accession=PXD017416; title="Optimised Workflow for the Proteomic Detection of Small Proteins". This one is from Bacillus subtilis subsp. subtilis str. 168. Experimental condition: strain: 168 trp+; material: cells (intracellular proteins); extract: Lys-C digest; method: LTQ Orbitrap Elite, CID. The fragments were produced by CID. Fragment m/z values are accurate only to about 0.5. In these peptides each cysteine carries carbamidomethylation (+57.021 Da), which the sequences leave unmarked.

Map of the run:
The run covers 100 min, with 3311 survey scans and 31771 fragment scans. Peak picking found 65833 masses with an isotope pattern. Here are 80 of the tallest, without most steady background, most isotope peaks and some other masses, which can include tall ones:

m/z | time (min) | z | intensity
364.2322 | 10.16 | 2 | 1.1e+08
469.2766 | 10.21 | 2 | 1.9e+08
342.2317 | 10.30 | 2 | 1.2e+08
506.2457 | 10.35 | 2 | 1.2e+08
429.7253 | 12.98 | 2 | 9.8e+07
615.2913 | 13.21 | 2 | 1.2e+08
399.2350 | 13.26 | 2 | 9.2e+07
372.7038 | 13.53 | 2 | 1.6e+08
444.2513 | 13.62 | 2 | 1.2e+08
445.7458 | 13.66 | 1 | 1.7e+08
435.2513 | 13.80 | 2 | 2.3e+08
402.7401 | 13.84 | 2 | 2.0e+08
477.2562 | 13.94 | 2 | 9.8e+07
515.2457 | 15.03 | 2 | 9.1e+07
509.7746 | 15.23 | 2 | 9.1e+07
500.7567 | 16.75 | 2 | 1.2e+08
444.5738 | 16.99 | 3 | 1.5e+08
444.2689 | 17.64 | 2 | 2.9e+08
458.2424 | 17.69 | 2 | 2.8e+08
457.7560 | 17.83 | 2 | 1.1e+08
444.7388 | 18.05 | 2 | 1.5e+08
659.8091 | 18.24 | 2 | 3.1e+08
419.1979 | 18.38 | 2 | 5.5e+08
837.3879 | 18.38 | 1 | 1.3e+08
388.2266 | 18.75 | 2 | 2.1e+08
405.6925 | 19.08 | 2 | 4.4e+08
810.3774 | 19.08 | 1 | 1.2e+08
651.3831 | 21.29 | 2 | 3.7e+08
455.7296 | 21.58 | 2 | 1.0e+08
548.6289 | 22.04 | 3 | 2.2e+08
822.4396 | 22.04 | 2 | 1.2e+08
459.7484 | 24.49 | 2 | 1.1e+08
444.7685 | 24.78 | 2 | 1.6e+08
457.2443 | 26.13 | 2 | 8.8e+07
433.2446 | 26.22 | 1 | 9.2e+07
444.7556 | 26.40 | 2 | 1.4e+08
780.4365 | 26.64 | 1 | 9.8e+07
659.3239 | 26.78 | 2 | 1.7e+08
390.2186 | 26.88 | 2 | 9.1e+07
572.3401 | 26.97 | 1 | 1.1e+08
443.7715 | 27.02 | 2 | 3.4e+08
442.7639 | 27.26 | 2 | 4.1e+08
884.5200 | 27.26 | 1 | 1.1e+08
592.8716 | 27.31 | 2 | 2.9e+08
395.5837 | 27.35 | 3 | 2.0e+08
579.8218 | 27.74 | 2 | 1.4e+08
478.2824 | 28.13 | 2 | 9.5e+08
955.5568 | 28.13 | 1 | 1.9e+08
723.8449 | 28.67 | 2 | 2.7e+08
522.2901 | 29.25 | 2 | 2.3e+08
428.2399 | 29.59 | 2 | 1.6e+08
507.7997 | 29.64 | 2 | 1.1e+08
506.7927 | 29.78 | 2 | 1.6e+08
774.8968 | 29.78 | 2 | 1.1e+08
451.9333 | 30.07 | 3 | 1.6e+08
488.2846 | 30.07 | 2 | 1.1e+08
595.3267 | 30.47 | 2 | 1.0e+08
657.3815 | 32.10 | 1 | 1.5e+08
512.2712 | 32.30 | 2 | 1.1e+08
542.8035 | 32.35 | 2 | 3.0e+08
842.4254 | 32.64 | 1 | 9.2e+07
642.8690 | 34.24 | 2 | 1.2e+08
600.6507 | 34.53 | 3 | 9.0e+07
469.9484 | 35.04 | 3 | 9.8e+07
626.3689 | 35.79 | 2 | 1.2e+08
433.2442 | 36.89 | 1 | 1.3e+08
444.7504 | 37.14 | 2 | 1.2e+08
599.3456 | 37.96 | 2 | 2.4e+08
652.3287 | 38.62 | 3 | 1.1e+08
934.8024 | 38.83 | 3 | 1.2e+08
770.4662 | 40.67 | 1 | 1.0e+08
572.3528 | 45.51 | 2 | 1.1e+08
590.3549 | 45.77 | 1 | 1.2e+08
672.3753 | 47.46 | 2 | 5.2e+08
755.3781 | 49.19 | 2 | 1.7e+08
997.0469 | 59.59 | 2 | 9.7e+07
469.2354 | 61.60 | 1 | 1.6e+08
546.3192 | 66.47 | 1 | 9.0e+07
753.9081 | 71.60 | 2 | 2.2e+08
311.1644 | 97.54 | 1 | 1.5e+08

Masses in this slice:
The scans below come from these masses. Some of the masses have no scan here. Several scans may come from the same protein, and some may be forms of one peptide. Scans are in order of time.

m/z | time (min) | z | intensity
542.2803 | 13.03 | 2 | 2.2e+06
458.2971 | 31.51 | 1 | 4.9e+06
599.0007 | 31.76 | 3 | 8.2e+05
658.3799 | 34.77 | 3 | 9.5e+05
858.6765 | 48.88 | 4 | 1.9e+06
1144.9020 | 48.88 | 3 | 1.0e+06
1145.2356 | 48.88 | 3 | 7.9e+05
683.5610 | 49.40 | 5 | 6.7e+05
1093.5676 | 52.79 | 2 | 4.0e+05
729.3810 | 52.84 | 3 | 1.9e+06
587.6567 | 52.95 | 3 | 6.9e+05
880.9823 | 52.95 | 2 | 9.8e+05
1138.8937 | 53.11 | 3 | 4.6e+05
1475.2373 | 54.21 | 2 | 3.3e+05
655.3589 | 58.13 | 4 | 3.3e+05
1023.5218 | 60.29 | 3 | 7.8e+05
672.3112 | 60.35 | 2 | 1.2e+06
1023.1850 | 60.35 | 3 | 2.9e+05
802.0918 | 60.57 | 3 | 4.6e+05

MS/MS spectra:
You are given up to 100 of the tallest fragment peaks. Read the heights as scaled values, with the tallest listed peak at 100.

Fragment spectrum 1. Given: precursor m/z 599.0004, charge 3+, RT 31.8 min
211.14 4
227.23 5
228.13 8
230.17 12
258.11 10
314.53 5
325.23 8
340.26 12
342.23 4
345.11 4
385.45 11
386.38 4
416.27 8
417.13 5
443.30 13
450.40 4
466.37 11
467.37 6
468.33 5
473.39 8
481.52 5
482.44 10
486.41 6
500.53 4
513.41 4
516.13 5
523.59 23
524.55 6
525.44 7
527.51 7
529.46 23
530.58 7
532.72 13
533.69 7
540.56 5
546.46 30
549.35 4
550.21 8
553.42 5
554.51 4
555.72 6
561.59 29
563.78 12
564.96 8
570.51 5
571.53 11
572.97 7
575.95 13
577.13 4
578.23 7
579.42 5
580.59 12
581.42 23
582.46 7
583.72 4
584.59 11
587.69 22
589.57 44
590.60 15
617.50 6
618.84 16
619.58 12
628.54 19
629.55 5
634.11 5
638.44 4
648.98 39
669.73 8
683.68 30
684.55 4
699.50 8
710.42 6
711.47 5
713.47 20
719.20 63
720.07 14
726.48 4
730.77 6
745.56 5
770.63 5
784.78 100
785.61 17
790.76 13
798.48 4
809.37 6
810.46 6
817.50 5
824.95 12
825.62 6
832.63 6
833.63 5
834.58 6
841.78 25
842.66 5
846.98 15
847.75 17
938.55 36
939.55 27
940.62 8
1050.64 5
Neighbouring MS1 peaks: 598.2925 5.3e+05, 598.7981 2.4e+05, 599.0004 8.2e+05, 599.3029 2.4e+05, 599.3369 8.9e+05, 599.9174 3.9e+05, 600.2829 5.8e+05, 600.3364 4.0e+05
Top candidate: LNMAEHVTEAAVIIRK
How sure: near certain
Peak labels: 416.27 y3, 529.46 y4, 628.54 y5, 699.50 y6, 770.63 y7, 618.84 y11^2, 683.68 y12^2, 719.20 y13^2, 784.78 y14^2, 523.59 y14^3, 841.78 y15^2, 561.59 y15^3, 228.13 b2, 584.59 b11^2, 824.95 b15^2, 530.58 y4 isotope, 629.55 y5 isotope

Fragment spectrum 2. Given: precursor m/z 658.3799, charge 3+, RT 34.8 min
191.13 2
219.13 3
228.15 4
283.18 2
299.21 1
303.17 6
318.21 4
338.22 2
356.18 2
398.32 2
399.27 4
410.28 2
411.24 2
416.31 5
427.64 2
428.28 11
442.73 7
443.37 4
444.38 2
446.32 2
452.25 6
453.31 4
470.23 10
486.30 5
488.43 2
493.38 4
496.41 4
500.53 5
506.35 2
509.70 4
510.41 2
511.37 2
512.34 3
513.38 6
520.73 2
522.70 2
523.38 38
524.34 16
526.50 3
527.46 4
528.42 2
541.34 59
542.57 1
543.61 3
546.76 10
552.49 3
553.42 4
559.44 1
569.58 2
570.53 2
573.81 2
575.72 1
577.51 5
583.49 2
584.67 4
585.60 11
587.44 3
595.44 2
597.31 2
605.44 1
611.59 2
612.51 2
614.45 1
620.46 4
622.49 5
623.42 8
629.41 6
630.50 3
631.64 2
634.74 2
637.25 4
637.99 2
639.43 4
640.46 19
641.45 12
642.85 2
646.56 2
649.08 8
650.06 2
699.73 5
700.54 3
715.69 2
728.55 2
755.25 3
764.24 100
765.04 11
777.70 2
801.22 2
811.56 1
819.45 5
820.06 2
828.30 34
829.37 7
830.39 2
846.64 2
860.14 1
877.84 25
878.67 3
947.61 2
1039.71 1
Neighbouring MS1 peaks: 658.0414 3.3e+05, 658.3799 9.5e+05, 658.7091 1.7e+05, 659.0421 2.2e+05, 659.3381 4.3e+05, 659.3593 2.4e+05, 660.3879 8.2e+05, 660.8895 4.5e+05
Top candidate: AFVQPFELNRAPLVRSK via the M+1 peak
How sure: near certain
Peak labels: 577.51 y10^2, 764.24 y13^2, 828.30 y14^2, 877.84 y15^2, 585.60 y15^3, 219.13 b2, 318.21 b3, 446.32 b4, 819.45 b7, 523.38 b9^2, 428.28 b4-H2O or y11^3, 546.76 y14-H2O^3 or y14-NH3^3

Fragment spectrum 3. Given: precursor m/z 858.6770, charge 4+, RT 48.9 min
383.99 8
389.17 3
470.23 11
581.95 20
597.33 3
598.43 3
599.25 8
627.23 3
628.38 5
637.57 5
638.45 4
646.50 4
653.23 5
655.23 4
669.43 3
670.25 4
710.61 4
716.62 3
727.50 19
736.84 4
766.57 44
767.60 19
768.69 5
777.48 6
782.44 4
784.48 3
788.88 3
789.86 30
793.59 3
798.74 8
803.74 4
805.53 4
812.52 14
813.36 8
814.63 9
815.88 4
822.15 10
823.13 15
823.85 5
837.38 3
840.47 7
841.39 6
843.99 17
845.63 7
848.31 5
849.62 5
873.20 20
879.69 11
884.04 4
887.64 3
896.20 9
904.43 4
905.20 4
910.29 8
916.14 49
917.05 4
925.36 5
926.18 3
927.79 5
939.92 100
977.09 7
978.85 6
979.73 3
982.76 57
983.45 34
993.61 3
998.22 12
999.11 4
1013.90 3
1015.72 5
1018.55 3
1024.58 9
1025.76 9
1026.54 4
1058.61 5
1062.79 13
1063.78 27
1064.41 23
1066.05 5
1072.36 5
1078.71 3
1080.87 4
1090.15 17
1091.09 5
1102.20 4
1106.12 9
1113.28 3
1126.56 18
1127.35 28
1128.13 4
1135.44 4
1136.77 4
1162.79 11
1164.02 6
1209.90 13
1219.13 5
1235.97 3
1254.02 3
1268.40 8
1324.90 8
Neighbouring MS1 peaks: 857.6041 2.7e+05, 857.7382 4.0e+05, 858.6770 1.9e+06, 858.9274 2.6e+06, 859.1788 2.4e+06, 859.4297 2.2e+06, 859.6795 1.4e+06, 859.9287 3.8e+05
Top candidate: QDNEEAESYWSERLAGFEQPSVLPGRLPVK
How sure: near certain
Peak labels: 766.57 y7, 879.69 y8, 978.85 y9, 1162.79 y11, 581.95 y11^2, 812.52 y15^2, 727.50 y20^3, 789.86 y21^3, 843.99 y22^3, 873.20 y23^3, 916.14 y24^3, 939.92 y25^3, 1025.76 y27^3, 1063.78 y28^3, 470.23 b4-NH3, 599.25 b5-NH3, 998.22 b17-H2O^2, 1126.56 b19-H2O^2, 1268.40 b22-H2O^2, 1324.90 b23-H2O^2, 982.76 y18^2 or y26^3, 767.60 y7 isotope, 979.73 y9 isotope

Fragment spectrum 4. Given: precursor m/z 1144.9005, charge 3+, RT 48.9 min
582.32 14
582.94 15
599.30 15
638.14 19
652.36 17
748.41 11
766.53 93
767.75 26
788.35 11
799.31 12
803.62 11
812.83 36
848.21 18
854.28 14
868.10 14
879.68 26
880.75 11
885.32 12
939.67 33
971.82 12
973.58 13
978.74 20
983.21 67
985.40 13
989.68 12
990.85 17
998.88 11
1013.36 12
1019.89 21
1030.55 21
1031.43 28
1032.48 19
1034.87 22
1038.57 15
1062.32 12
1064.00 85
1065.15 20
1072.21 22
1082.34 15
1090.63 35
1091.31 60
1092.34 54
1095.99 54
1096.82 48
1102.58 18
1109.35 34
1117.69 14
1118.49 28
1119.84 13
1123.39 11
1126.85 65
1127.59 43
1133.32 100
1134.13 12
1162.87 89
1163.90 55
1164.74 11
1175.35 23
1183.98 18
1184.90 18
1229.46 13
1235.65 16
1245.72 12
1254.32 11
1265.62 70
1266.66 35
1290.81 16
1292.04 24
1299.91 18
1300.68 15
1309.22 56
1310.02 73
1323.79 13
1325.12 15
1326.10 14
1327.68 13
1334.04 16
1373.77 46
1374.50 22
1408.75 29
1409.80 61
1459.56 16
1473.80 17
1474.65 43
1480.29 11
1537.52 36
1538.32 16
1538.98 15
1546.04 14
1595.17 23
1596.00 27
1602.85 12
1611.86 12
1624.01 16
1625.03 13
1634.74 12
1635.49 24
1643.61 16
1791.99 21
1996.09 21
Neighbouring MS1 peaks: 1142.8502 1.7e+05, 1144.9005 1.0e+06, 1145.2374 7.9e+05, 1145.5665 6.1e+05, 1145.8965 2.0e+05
Against scan 3, the neutral mass is about 1.00 Da heavier. Shared peaks include scan 3's y7, y8, y9, y11 and y28^3.
Top candidate: QDNEEAESYWSERLAGFEQ[Deamidated]PSVLPGRLPVK
How sure: likely
Peak labels: 766.53 y7, 879.68 y8, 978.74 y9, 1162.87 y11, 983.21 y18^2, 1091.31 y20^2, 1265.62 y22^2, 1309.22 y23^2, 1373.77 y24^2, 1473.80 y26^2, 1595.17 y28^2, 1064.00 y28^3, 1334.04 b23^2, 1546.04 b27^2, 652.36 y6-NH3, 748.41 y7-H2O, 799.31 b7-NH3, 885.32 b8-H2O, 1325.12 b23-H2O^2, 1480.29 b26-H2O^2, 788.35 a7, 812.83 y15^2 or b13^2, 880.75 y8 isotope, 1163.90 y11 isotope

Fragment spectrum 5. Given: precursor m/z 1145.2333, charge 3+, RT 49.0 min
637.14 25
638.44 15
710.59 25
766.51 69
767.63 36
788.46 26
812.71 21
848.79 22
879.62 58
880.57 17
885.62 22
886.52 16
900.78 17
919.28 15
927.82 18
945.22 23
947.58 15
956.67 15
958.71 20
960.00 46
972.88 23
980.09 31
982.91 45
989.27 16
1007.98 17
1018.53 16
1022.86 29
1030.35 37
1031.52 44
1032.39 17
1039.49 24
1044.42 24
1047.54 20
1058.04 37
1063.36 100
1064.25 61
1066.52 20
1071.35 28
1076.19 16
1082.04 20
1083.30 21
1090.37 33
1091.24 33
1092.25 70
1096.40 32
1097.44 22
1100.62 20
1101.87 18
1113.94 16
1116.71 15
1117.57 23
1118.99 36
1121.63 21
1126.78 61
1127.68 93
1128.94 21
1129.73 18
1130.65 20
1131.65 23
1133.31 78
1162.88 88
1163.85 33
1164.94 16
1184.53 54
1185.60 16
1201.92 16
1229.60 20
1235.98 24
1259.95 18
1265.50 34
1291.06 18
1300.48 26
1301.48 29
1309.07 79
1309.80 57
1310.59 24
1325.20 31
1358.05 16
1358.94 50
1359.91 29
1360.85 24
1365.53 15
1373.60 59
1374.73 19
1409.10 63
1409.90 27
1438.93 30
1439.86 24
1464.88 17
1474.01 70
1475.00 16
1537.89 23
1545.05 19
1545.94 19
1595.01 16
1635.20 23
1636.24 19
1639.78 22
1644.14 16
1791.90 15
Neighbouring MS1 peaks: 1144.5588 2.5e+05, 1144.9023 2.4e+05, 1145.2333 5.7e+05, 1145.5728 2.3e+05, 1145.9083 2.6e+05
Top candidate: QDNEEAESYWSERLAGFEQ[Deamidated]PSVLPGRLPVK via the M+1 peak
How sure: very likely
Peak labels: 766.51 y7, 879.62 y8, 1162.88 y11, 848.79 y16^2, 1091.24 y20^2, 1265.50 y22^2, 1309.07 y23^2, 1409.10 y25^2, 1474.01 y26^2, 1066.52 b9, 1071.35 b18^2, 1063.36 b28^3, 982.91 y18^2 or y26^3, 1184.53 b20^2 or y21^2, 1373.60 y24^2 or b24-H2O^2, 1644.14 b29^2 or y29-H2O^2, 767.63 y7 isotope, 880.57 y8 isotope, 1163.85 y11 isotope

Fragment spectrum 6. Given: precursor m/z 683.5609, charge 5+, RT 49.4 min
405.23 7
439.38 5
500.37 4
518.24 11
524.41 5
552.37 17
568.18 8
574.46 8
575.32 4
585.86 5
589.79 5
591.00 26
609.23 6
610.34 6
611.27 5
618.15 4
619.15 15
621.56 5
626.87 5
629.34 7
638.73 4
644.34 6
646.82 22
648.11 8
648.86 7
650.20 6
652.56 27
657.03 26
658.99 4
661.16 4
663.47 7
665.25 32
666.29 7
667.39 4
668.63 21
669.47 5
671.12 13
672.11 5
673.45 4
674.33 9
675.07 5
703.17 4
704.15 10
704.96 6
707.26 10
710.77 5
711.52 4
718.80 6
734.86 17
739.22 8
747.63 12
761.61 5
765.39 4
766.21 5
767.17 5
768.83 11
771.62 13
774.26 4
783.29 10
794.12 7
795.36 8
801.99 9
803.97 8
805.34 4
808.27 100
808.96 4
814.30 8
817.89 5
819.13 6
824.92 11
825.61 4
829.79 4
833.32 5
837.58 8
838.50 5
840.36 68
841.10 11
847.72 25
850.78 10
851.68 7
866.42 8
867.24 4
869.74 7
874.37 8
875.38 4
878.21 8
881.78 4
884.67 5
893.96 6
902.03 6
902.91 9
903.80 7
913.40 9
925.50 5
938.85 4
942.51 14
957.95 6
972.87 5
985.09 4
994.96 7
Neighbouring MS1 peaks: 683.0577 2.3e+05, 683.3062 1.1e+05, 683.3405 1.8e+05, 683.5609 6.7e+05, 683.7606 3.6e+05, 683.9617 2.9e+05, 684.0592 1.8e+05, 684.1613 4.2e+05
Top candidate: ALFEQPTVRQLAAYMEASAVSGGHQVLKPADK via the M+1 peak
How sure: very likely
Peak labels: 747.63 y15^2, 783.29 y16^2, 847.72 y17^2, 913.40 y18^2, 942.51 y27^3

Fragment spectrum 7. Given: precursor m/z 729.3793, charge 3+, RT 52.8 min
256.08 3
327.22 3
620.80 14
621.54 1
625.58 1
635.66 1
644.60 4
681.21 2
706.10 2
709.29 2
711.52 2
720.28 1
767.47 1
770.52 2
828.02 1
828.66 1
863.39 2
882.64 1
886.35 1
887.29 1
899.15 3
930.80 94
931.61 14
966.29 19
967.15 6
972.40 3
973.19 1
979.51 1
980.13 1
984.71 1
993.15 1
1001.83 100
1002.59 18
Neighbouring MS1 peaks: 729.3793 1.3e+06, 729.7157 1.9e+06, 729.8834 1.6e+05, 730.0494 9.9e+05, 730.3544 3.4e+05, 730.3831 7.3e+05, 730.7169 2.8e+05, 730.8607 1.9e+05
Top candidate: ALAAPETALEESLCRIWQK
How sure: very likely
Peak labels: 930.80 y15^2, 620.80 y15^3, 966.29 y16^2, 644.60 y16^3, 1001.83 y17^2, 256.08 b3, 327.22 b4, 863.39 b16^2

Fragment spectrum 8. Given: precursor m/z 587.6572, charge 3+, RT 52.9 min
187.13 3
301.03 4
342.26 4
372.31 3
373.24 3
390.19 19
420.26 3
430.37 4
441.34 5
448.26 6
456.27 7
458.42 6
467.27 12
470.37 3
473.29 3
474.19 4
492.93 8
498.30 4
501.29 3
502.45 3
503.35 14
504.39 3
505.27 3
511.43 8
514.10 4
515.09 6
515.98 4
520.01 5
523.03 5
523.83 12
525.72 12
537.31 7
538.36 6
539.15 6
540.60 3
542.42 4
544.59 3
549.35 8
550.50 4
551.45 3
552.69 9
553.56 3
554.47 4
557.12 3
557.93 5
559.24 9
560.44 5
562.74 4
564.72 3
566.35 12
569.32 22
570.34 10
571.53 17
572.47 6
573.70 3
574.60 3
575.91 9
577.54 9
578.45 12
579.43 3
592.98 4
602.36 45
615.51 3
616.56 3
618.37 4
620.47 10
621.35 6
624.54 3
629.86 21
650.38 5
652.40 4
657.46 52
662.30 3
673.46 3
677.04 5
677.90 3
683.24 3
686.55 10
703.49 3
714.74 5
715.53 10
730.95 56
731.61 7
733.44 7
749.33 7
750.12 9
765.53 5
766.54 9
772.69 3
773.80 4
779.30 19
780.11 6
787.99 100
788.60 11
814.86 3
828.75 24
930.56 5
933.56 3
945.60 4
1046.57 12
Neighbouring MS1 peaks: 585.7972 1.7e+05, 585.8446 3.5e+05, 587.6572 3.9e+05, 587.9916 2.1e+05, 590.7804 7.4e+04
Top candidate: DANFESLRLIVLGGEK
How sure: near certain
Peak labels: 390.19 y4, 503.35 y5, 602.36 y6, 715.53 y7, 592.98 y11^2, 657.46 y12^2, 730.95 y13^2, 787.99 y14^2, 525.72 y14^3, 187.13 b2, 448.26 b4, 933.56 b8, 467.27 b8^2, 1046.57 b9, 523.83 b9^2, 629.86 b11^2, 686.55 b12^2, 559.24 b5-H2O, 571.53 b10-H2O^2, 504.39 y5 isotope

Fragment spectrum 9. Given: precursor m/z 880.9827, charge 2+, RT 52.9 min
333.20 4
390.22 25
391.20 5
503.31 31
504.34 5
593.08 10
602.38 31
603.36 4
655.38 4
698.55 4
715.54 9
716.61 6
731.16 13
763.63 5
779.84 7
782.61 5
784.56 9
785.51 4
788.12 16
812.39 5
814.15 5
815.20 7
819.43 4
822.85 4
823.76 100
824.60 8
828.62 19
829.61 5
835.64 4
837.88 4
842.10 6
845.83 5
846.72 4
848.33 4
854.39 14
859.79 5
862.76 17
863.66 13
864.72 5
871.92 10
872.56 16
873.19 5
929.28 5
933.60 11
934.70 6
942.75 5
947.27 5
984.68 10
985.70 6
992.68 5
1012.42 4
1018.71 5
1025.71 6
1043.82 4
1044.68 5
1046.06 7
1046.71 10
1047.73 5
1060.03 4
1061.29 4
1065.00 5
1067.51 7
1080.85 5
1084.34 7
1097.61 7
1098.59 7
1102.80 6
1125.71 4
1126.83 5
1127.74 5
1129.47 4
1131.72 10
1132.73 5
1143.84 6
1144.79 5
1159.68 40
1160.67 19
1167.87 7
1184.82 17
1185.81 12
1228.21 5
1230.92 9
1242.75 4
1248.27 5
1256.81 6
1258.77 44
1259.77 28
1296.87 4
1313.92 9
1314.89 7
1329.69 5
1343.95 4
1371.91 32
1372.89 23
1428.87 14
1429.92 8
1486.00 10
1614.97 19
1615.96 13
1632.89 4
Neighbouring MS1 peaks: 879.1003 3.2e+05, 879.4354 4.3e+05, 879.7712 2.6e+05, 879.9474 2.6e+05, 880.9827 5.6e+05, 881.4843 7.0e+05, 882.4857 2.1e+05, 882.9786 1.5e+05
Same neutral mass as scan 8, in a different charge state and at about the same time. Shared peaks include scan 8's b9, y4, y5, y6, y7, y11^2, y13^2 and y14^2.
Top candidate: DANFESLRLIVLGGEK
How sure: near certain
Peak labels: 333.20 y3, 390.22 y4, 503.31 y5, 602.38 y6, 715.54 y7, 828.62 y8, 984.68 y9, 1184.82 y11, 593.08 y11^2, 1313.92 y12, 731.16 y13^2, 788.12 y14^2, 823.76 y15^2, 933.60 b8, 1046.71 b9, 1159.68 b10, 1258.77 b11, 1371.91 b12, 1428.87 b13, 1486.00 b14, 1614.97 b15, 698.55 y7-NH3, 1080.85 y10-NH3, 1167.87 y11-NH3, 1296.87 y12-NH3, 1131.72 a10, 871.92 p-H2O^2, 391.20 y4 isotope, 504.34 y5 isotope, 603.36 y6 isotope, 829.61 y8 isotope, 934.70 b8 isotope, 985.70 y9 isotope, 1047.73 b9 isotope, 1160.67 b10 isotope, 1185.81 y11 isotope, 1259.77 b11 isotope, 1314.89 y12 isotope, 1372.89 b12 isotope, 1429.92 b13 isotope, 1615.96 b15 isotope

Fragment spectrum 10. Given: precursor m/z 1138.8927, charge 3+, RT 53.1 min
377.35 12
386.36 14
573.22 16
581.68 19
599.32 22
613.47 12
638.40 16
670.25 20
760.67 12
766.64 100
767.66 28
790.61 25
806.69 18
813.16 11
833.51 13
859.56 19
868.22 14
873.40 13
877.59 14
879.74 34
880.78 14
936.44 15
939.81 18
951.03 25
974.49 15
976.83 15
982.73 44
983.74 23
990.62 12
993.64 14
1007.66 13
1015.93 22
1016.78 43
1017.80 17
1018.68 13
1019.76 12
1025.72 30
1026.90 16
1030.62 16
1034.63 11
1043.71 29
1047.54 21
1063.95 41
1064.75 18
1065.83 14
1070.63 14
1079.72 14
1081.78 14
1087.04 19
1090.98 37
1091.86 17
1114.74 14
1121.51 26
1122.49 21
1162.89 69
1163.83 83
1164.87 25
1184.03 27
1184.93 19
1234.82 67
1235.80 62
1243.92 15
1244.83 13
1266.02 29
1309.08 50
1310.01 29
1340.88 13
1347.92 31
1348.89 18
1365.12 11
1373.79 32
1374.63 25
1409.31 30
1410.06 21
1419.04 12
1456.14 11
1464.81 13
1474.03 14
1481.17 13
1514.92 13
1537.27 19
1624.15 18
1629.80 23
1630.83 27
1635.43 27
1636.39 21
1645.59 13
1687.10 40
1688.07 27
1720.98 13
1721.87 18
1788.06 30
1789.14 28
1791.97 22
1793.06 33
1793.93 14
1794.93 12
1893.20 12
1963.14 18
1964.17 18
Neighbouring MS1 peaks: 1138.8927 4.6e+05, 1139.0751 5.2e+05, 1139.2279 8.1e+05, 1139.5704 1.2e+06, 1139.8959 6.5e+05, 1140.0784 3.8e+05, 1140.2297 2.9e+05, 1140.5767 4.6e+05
Compared with scan 3, this peptide measures about 17.02 Da lighter. Recurring here: scan 3's y7, y8, y11, y25^3 and y28^3.
Top candidate: [Gln->pyro-Glu]-QDNEEAESYWSERLAGFEQPSVLPGRLPVK
How sure: very likely
Peak labels: 766.64 y7, 879.74 y8, 1162.89 y11, 1624.15 y15, 982.73 y18^2, 1047.54 y19^2, 1090.98 y20^2, 1184.03 y21^2, 1309.08 y23^2, 939.81 y25^3, 1063.95 y28^3, 599.32 b5, 670.25 b6, 1720.98 b14, 1791.97 b15, 767.66 y7 isotope, 880.78 y8 isotope

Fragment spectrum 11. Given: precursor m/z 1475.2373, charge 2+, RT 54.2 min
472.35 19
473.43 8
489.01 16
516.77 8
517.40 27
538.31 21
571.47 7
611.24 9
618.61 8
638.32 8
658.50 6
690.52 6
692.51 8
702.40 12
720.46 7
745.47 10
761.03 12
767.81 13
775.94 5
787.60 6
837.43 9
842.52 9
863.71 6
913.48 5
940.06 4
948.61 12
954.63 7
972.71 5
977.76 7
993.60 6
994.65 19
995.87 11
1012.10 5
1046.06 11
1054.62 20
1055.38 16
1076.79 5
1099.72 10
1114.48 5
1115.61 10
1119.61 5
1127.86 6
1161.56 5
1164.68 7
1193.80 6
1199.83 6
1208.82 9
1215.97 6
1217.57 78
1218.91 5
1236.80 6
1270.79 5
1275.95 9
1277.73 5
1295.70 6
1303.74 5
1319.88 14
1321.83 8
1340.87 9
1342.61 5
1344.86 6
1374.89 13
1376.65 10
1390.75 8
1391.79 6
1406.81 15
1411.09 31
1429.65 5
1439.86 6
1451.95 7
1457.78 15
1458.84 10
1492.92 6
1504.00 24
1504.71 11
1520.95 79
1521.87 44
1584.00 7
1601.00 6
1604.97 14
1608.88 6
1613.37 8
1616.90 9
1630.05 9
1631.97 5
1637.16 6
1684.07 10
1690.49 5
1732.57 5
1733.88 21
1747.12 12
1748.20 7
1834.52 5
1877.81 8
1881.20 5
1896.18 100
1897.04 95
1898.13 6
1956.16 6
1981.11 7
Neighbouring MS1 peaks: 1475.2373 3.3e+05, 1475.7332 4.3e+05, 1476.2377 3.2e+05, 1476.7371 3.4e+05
Top candidate: AGAAFVPIDPDYPDQRIEYILQDSGAK
How sure: very likely
Peak labels: 994.65 y9, 1236.80 y11, 1520.95 y13, 761.03 y13^2, 1896.18 y16, 948.61 y16^2, 1411.09 y25^2, 1439.86 y26^2, 517.40 b6, 842.52 b9, 1054.62 b11, 1429.65 b14, 1956.16 b18, 1374.89 y12-H2O, 1199.83 b12-H2O, 1217.57 b12 or y21^2, 1521.87 y13 isotope, 1897.04 y16 isotope

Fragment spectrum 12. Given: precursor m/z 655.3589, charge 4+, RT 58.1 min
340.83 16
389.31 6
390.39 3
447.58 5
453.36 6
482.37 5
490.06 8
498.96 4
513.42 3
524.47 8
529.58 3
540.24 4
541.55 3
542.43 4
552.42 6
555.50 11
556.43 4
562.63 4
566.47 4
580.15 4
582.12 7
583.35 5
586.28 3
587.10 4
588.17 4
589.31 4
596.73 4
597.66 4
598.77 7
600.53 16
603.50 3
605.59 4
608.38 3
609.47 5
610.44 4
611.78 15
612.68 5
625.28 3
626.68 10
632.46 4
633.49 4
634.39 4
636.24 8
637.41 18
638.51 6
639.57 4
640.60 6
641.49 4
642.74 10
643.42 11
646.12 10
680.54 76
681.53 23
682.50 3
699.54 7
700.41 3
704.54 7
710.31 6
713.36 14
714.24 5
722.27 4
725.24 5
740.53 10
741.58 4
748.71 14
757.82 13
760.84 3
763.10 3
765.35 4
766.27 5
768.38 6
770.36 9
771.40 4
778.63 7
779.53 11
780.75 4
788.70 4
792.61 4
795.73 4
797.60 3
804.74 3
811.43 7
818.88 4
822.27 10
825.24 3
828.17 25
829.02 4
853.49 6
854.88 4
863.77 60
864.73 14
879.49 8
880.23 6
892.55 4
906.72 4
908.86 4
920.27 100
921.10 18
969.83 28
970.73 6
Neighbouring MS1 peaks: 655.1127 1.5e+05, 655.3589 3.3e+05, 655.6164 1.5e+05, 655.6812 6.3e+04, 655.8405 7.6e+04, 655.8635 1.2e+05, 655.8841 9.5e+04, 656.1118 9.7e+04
Top candidate: DAGMFGTLRHLIIGGDALVPHIVSK via the M+1 peak
How sure: likely
Peak labels: 680.54 y6, 779.53 y7, 748.71 y21^3, 600.53 b11^2, 713.36 b13^2, 770.36 b15^2, 828.17 b16^2, 863.77 b17^2, 920.27 b18^2, 340.83 y6^2 or b7^2, 969.83 y18^2 or b19^2, 681.53 y6 isotope

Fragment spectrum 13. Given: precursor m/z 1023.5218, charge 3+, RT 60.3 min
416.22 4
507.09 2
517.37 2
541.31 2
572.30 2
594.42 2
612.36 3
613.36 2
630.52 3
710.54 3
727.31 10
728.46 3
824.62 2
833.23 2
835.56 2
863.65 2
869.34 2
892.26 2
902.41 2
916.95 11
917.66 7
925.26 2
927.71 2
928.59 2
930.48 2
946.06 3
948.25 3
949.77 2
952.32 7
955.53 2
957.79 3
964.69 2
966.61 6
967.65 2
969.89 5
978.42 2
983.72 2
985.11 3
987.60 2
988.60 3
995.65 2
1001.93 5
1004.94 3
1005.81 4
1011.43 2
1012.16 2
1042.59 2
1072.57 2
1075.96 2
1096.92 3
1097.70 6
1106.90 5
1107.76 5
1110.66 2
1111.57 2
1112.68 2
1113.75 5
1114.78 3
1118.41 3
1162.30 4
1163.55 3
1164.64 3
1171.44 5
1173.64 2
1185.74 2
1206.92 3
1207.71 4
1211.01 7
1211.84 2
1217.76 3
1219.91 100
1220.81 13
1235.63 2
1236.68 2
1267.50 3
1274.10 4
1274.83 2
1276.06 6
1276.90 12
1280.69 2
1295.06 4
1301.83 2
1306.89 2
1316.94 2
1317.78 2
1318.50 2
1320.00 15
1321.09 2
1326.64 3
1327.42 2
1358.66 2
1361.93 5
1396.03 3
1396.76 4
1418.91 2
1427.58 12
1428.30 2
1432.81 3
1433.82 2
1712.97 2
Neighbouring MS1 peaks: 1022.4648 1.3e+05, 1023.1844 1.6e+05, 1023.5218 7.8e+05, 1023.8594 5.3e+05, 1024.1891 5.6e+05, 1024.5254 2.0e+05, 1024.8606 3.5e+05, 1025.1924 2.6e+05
Top candidate: TLSQSLPDYMVPAHLIQMDSLPLTPN[Deamidated]GK via the M+1 peak
How sure: very likely
Peak labels: 416.22 y4, 916.95 y17^2, 966.61 y18^2, 1113.75 y20^2, 1320.00 y24^2, 1427.58 y26^2, 1235.63 b11, 1326.64 b24^2, 1432.81 b26^2, 1118.41 b10-H2O, 727.31 y7 or b7, 1219.91 y22^2 or b22^2, 1236.68 b11 isotope

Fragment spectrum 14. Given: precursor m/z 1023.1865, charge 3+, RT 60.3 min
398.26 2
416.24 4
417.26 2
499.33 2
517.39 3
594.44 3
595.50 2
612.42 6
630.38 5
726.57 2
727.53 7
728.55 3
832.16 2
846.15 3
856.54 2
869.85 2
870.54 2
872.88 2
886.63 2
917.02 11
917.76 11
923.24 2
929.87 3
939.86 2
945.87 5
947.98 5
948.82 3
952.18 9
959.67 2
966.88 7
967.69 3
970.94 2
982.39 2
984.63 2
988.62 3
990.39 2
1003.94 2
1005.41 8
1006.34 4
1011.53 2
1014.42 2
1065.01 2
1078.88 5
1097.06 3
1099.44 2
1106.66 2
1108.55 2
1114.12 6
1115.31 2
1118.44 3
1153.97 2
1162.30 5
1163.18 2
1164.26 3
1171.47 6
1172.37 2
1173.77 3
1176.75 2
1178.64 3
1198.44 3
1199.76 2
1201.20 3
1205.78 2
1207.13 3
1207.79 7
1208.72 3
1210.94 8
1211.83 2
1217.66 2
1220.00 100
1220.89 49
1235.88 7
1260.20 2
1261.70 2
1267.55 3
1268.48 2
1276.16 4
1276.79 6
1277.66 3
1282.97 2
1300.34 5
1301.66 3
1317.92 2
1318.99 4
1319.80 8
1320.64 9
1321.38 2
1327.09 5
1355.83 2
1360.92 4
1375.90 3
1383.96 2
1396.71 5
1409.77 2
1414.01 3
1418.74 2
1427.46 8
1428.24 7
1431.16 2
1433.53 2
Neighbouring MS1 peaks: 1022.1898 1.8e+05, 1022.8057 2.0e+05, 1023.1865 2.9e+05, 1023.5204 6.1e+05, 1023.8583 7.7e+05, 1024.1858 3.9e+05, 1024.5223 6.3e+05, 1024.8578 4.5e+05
Top candidate: TLSQSLPDYMVPAHLIQMDSLPLTPN[Deamidated]GK
How sure: long shot
Close rivals: TLSQSLPDYMVPAHLIQ[Deamidated]MDSLPLTPNGK [long shot]
Peak labels, taking the likeliest candidate: 416.24 y4, 1173.77 y11, 1301.66 y12, 917.02 y17^2, 1319.80 y24^2, 1427.46 y26^2, 952.18 y26^3, 1005.41 b9 or b18-NH3^2, 1210.94 b22-H2O^2 or y22-H2O^2, 1220.00 y22^2 or b22^2

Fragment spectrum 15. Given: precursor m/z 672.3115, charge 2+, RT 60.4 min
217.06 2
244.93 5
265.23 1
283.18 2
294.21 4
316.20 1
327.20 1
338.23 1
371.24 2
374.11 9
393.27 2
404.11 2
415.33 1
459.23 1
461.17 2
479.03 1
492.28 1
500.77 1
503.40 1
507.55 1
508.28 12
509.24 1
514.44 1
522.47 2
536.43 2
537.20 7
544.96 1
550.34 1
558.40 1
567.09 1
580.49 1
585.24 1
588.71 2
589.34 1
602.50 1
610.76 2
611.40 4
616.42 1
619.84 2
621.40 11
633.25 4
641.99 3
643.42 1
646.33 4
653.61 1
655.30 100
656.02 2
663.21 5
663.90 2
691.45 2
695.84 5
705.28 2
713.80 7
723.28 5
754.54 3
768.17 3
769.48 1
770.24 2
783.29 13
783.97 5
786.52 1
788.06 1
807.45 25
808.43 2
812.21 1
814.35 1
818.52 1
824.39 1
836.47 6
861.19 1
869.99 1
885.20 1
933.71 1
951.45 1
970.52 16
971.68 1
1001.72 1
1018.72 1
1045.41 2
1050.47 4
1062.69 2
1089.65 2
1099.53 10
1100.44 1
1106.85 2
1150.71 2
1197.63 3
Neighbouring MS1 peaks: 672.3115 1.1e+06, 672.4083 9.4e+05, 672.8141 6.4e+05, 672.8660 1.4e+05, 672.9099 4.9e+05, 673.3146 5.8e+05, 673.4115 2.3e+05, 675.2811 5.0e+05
Top candidate: DEEYWLDVFK
How sure: near certain
Peak labels: 294.21 y2, 393.27 y3, 508.28 y4, 621.40 y5, 807.45 y6, 970.52 y7, 1099.53 y8, 374.11 b3, 537.20 b4, 723.28 b5, 836.47 b6, 1050.47 b8, 1197.63 b9, 705.28 b5-H2O, 217.06 a2, 971.68 y7 isotope, 1100.44 y8 isotope

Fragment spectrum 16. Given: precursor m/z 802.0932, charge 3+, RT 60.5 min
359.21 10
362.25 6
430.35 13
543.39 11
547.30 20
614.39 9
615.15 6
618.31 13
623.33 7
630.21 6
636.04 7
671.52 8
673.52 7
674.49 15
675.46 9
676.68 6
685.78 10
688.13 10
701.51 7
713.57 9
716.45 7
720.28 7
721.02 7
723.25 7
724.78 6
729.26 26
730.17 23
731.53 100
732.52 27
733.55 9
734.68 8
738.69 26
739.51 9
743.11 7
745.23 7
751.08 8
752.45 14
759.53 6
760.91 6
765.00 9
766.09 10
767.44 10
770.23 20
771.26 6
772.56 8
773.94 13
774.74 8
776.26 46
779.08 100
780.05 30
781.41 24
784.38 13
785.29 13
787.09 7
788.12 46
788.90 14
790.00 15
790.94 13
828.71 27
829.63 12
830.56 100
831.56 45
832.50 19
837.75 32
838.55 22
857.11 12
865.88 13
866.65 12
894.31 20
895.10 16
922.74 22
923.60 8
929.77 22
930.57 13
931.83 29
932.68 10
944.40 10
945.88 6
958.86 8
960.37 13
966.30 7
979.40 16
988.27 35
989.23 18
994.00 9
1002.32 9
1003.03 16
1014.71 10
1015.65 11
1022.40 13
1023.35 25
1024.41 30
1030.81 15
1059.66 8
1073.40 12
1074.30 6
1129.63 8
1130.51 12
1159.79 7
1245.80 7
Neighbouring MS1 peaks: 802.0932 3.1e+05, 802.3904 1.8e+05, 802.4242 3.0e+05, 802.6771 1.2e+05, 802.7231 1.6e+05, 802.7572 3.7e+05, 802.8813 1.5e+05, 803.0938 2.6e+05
Top candidate: GETAAIMNDRSVETVVGMLAVLK
How sure: near certain
Peak labels: 731.53 y7, 830.56 y8, 929.77 y9, 1030.81 y10, 1159.79 y11, 630.21 y12^2, 673.52 y13^2, 1245.80 b12, 623.33 b12^2, 688.13 b13^2, 738.69 b14^2, 788.12 b15^2, 837.75 b16^2, 1073.40 b21^2, 779.08 b15-H2O^2, 359.21 y3 or b4, 430.35 y4 or b5, 543.39 y5 or b6, 674.49 y6 or b7, 865.88 b17^2 or y16^2, 931.83 y17^2 or b18^2, 988.27 y18^2 or b19^2, 1014.71 b20-H2O^2 or y19-H2O^2, 732.52 y7 isotope, 831.56 y8 isotope

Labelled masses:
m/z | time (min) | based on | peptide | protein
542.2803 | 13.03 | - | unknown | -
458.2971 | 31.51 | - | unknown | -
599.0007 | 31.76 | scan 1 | LNMAEHVTEAAVIIRK | srfAB
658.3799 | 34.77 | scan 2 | AFVQPFELNRAPLVRSK via the M+1 peak | srfAB
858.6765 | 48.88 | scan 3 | QDNEEAESYWSERLAGFEQPSVLPGRLPVK | srfAB
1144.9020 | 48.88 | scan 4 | QDNEEAESYWSERLAGFEQ[Deamidated]PSVLPGRLPVK (uncertain) | srfAB, if the peptide is right
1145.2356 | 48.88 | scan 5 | QDNEEAESYWSERLAGFEQ[Deamidated]PSVLPGRLPVK via the M+1 peak | srfAB
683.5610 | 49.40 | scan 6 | ALFEQPTVRQLAAYMEASAVSGGHQVLKPADK via the M+1 peak | srfAB
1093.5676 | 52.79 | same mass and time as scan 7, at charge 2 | ALAAPETALEESLCRIWQK | srfAB
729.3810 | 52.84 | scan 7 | ALAAPETALEESLCRIWQK | srfAB
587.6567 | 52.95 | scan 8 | DANFESLRLIVLGGEK | srfAB
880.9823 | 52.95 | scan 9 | DANFESLRLIVLGGEK | srfAB
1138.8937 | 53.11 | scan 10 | [Gln->pyro-Glu]-QDNEEAESYWSERLAGFEQPSVLPGRLPVK | srfAB
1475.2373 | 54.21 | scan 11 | AGAAFVPIDPDYPDQRIEYILQDSGAK | srfAB (or a close relative)
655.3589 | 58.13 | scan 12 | DAGMFGTLRHLIIGGDALVPHIVSK via the M+1 peak (uncertain) | srfAB, if the peptide is right
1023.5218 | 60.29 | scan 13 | TLSQSLPDYMVPAHLIQMDSLPLTPN[Deamidated]GK via the M+1 peak | srfAB
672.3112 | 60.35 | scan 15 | DEEYWLDVFK | srfAB
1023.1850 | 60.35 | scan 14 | TLSQSLPDYMVPAHLIQMDSLPLTPN[Deamidated]GK (only a guess) | srfAB, if the peptide is right
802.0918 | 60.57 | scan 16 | GETAAIMNDRSVETVVGMLAVLK | srfAB

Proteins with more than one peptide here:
- Scans 1, 2, 3, 5, 6, 7, 8, 9, 10, 11, 13, 15 and 16: 10 peptides of Surfactin synthase subunit 2 (srfAB, Q04747). These scans cover residues 190-219, 515-537, 877-892, 918-945, 1150-1166, 1230-1239, 1751-1766, 2002-2020, 2062-2093 and 2614-2640 of its 3583 residues. 1 of the peptides could also come from a close relative. Scans 4, 12 and 14 may belong here too.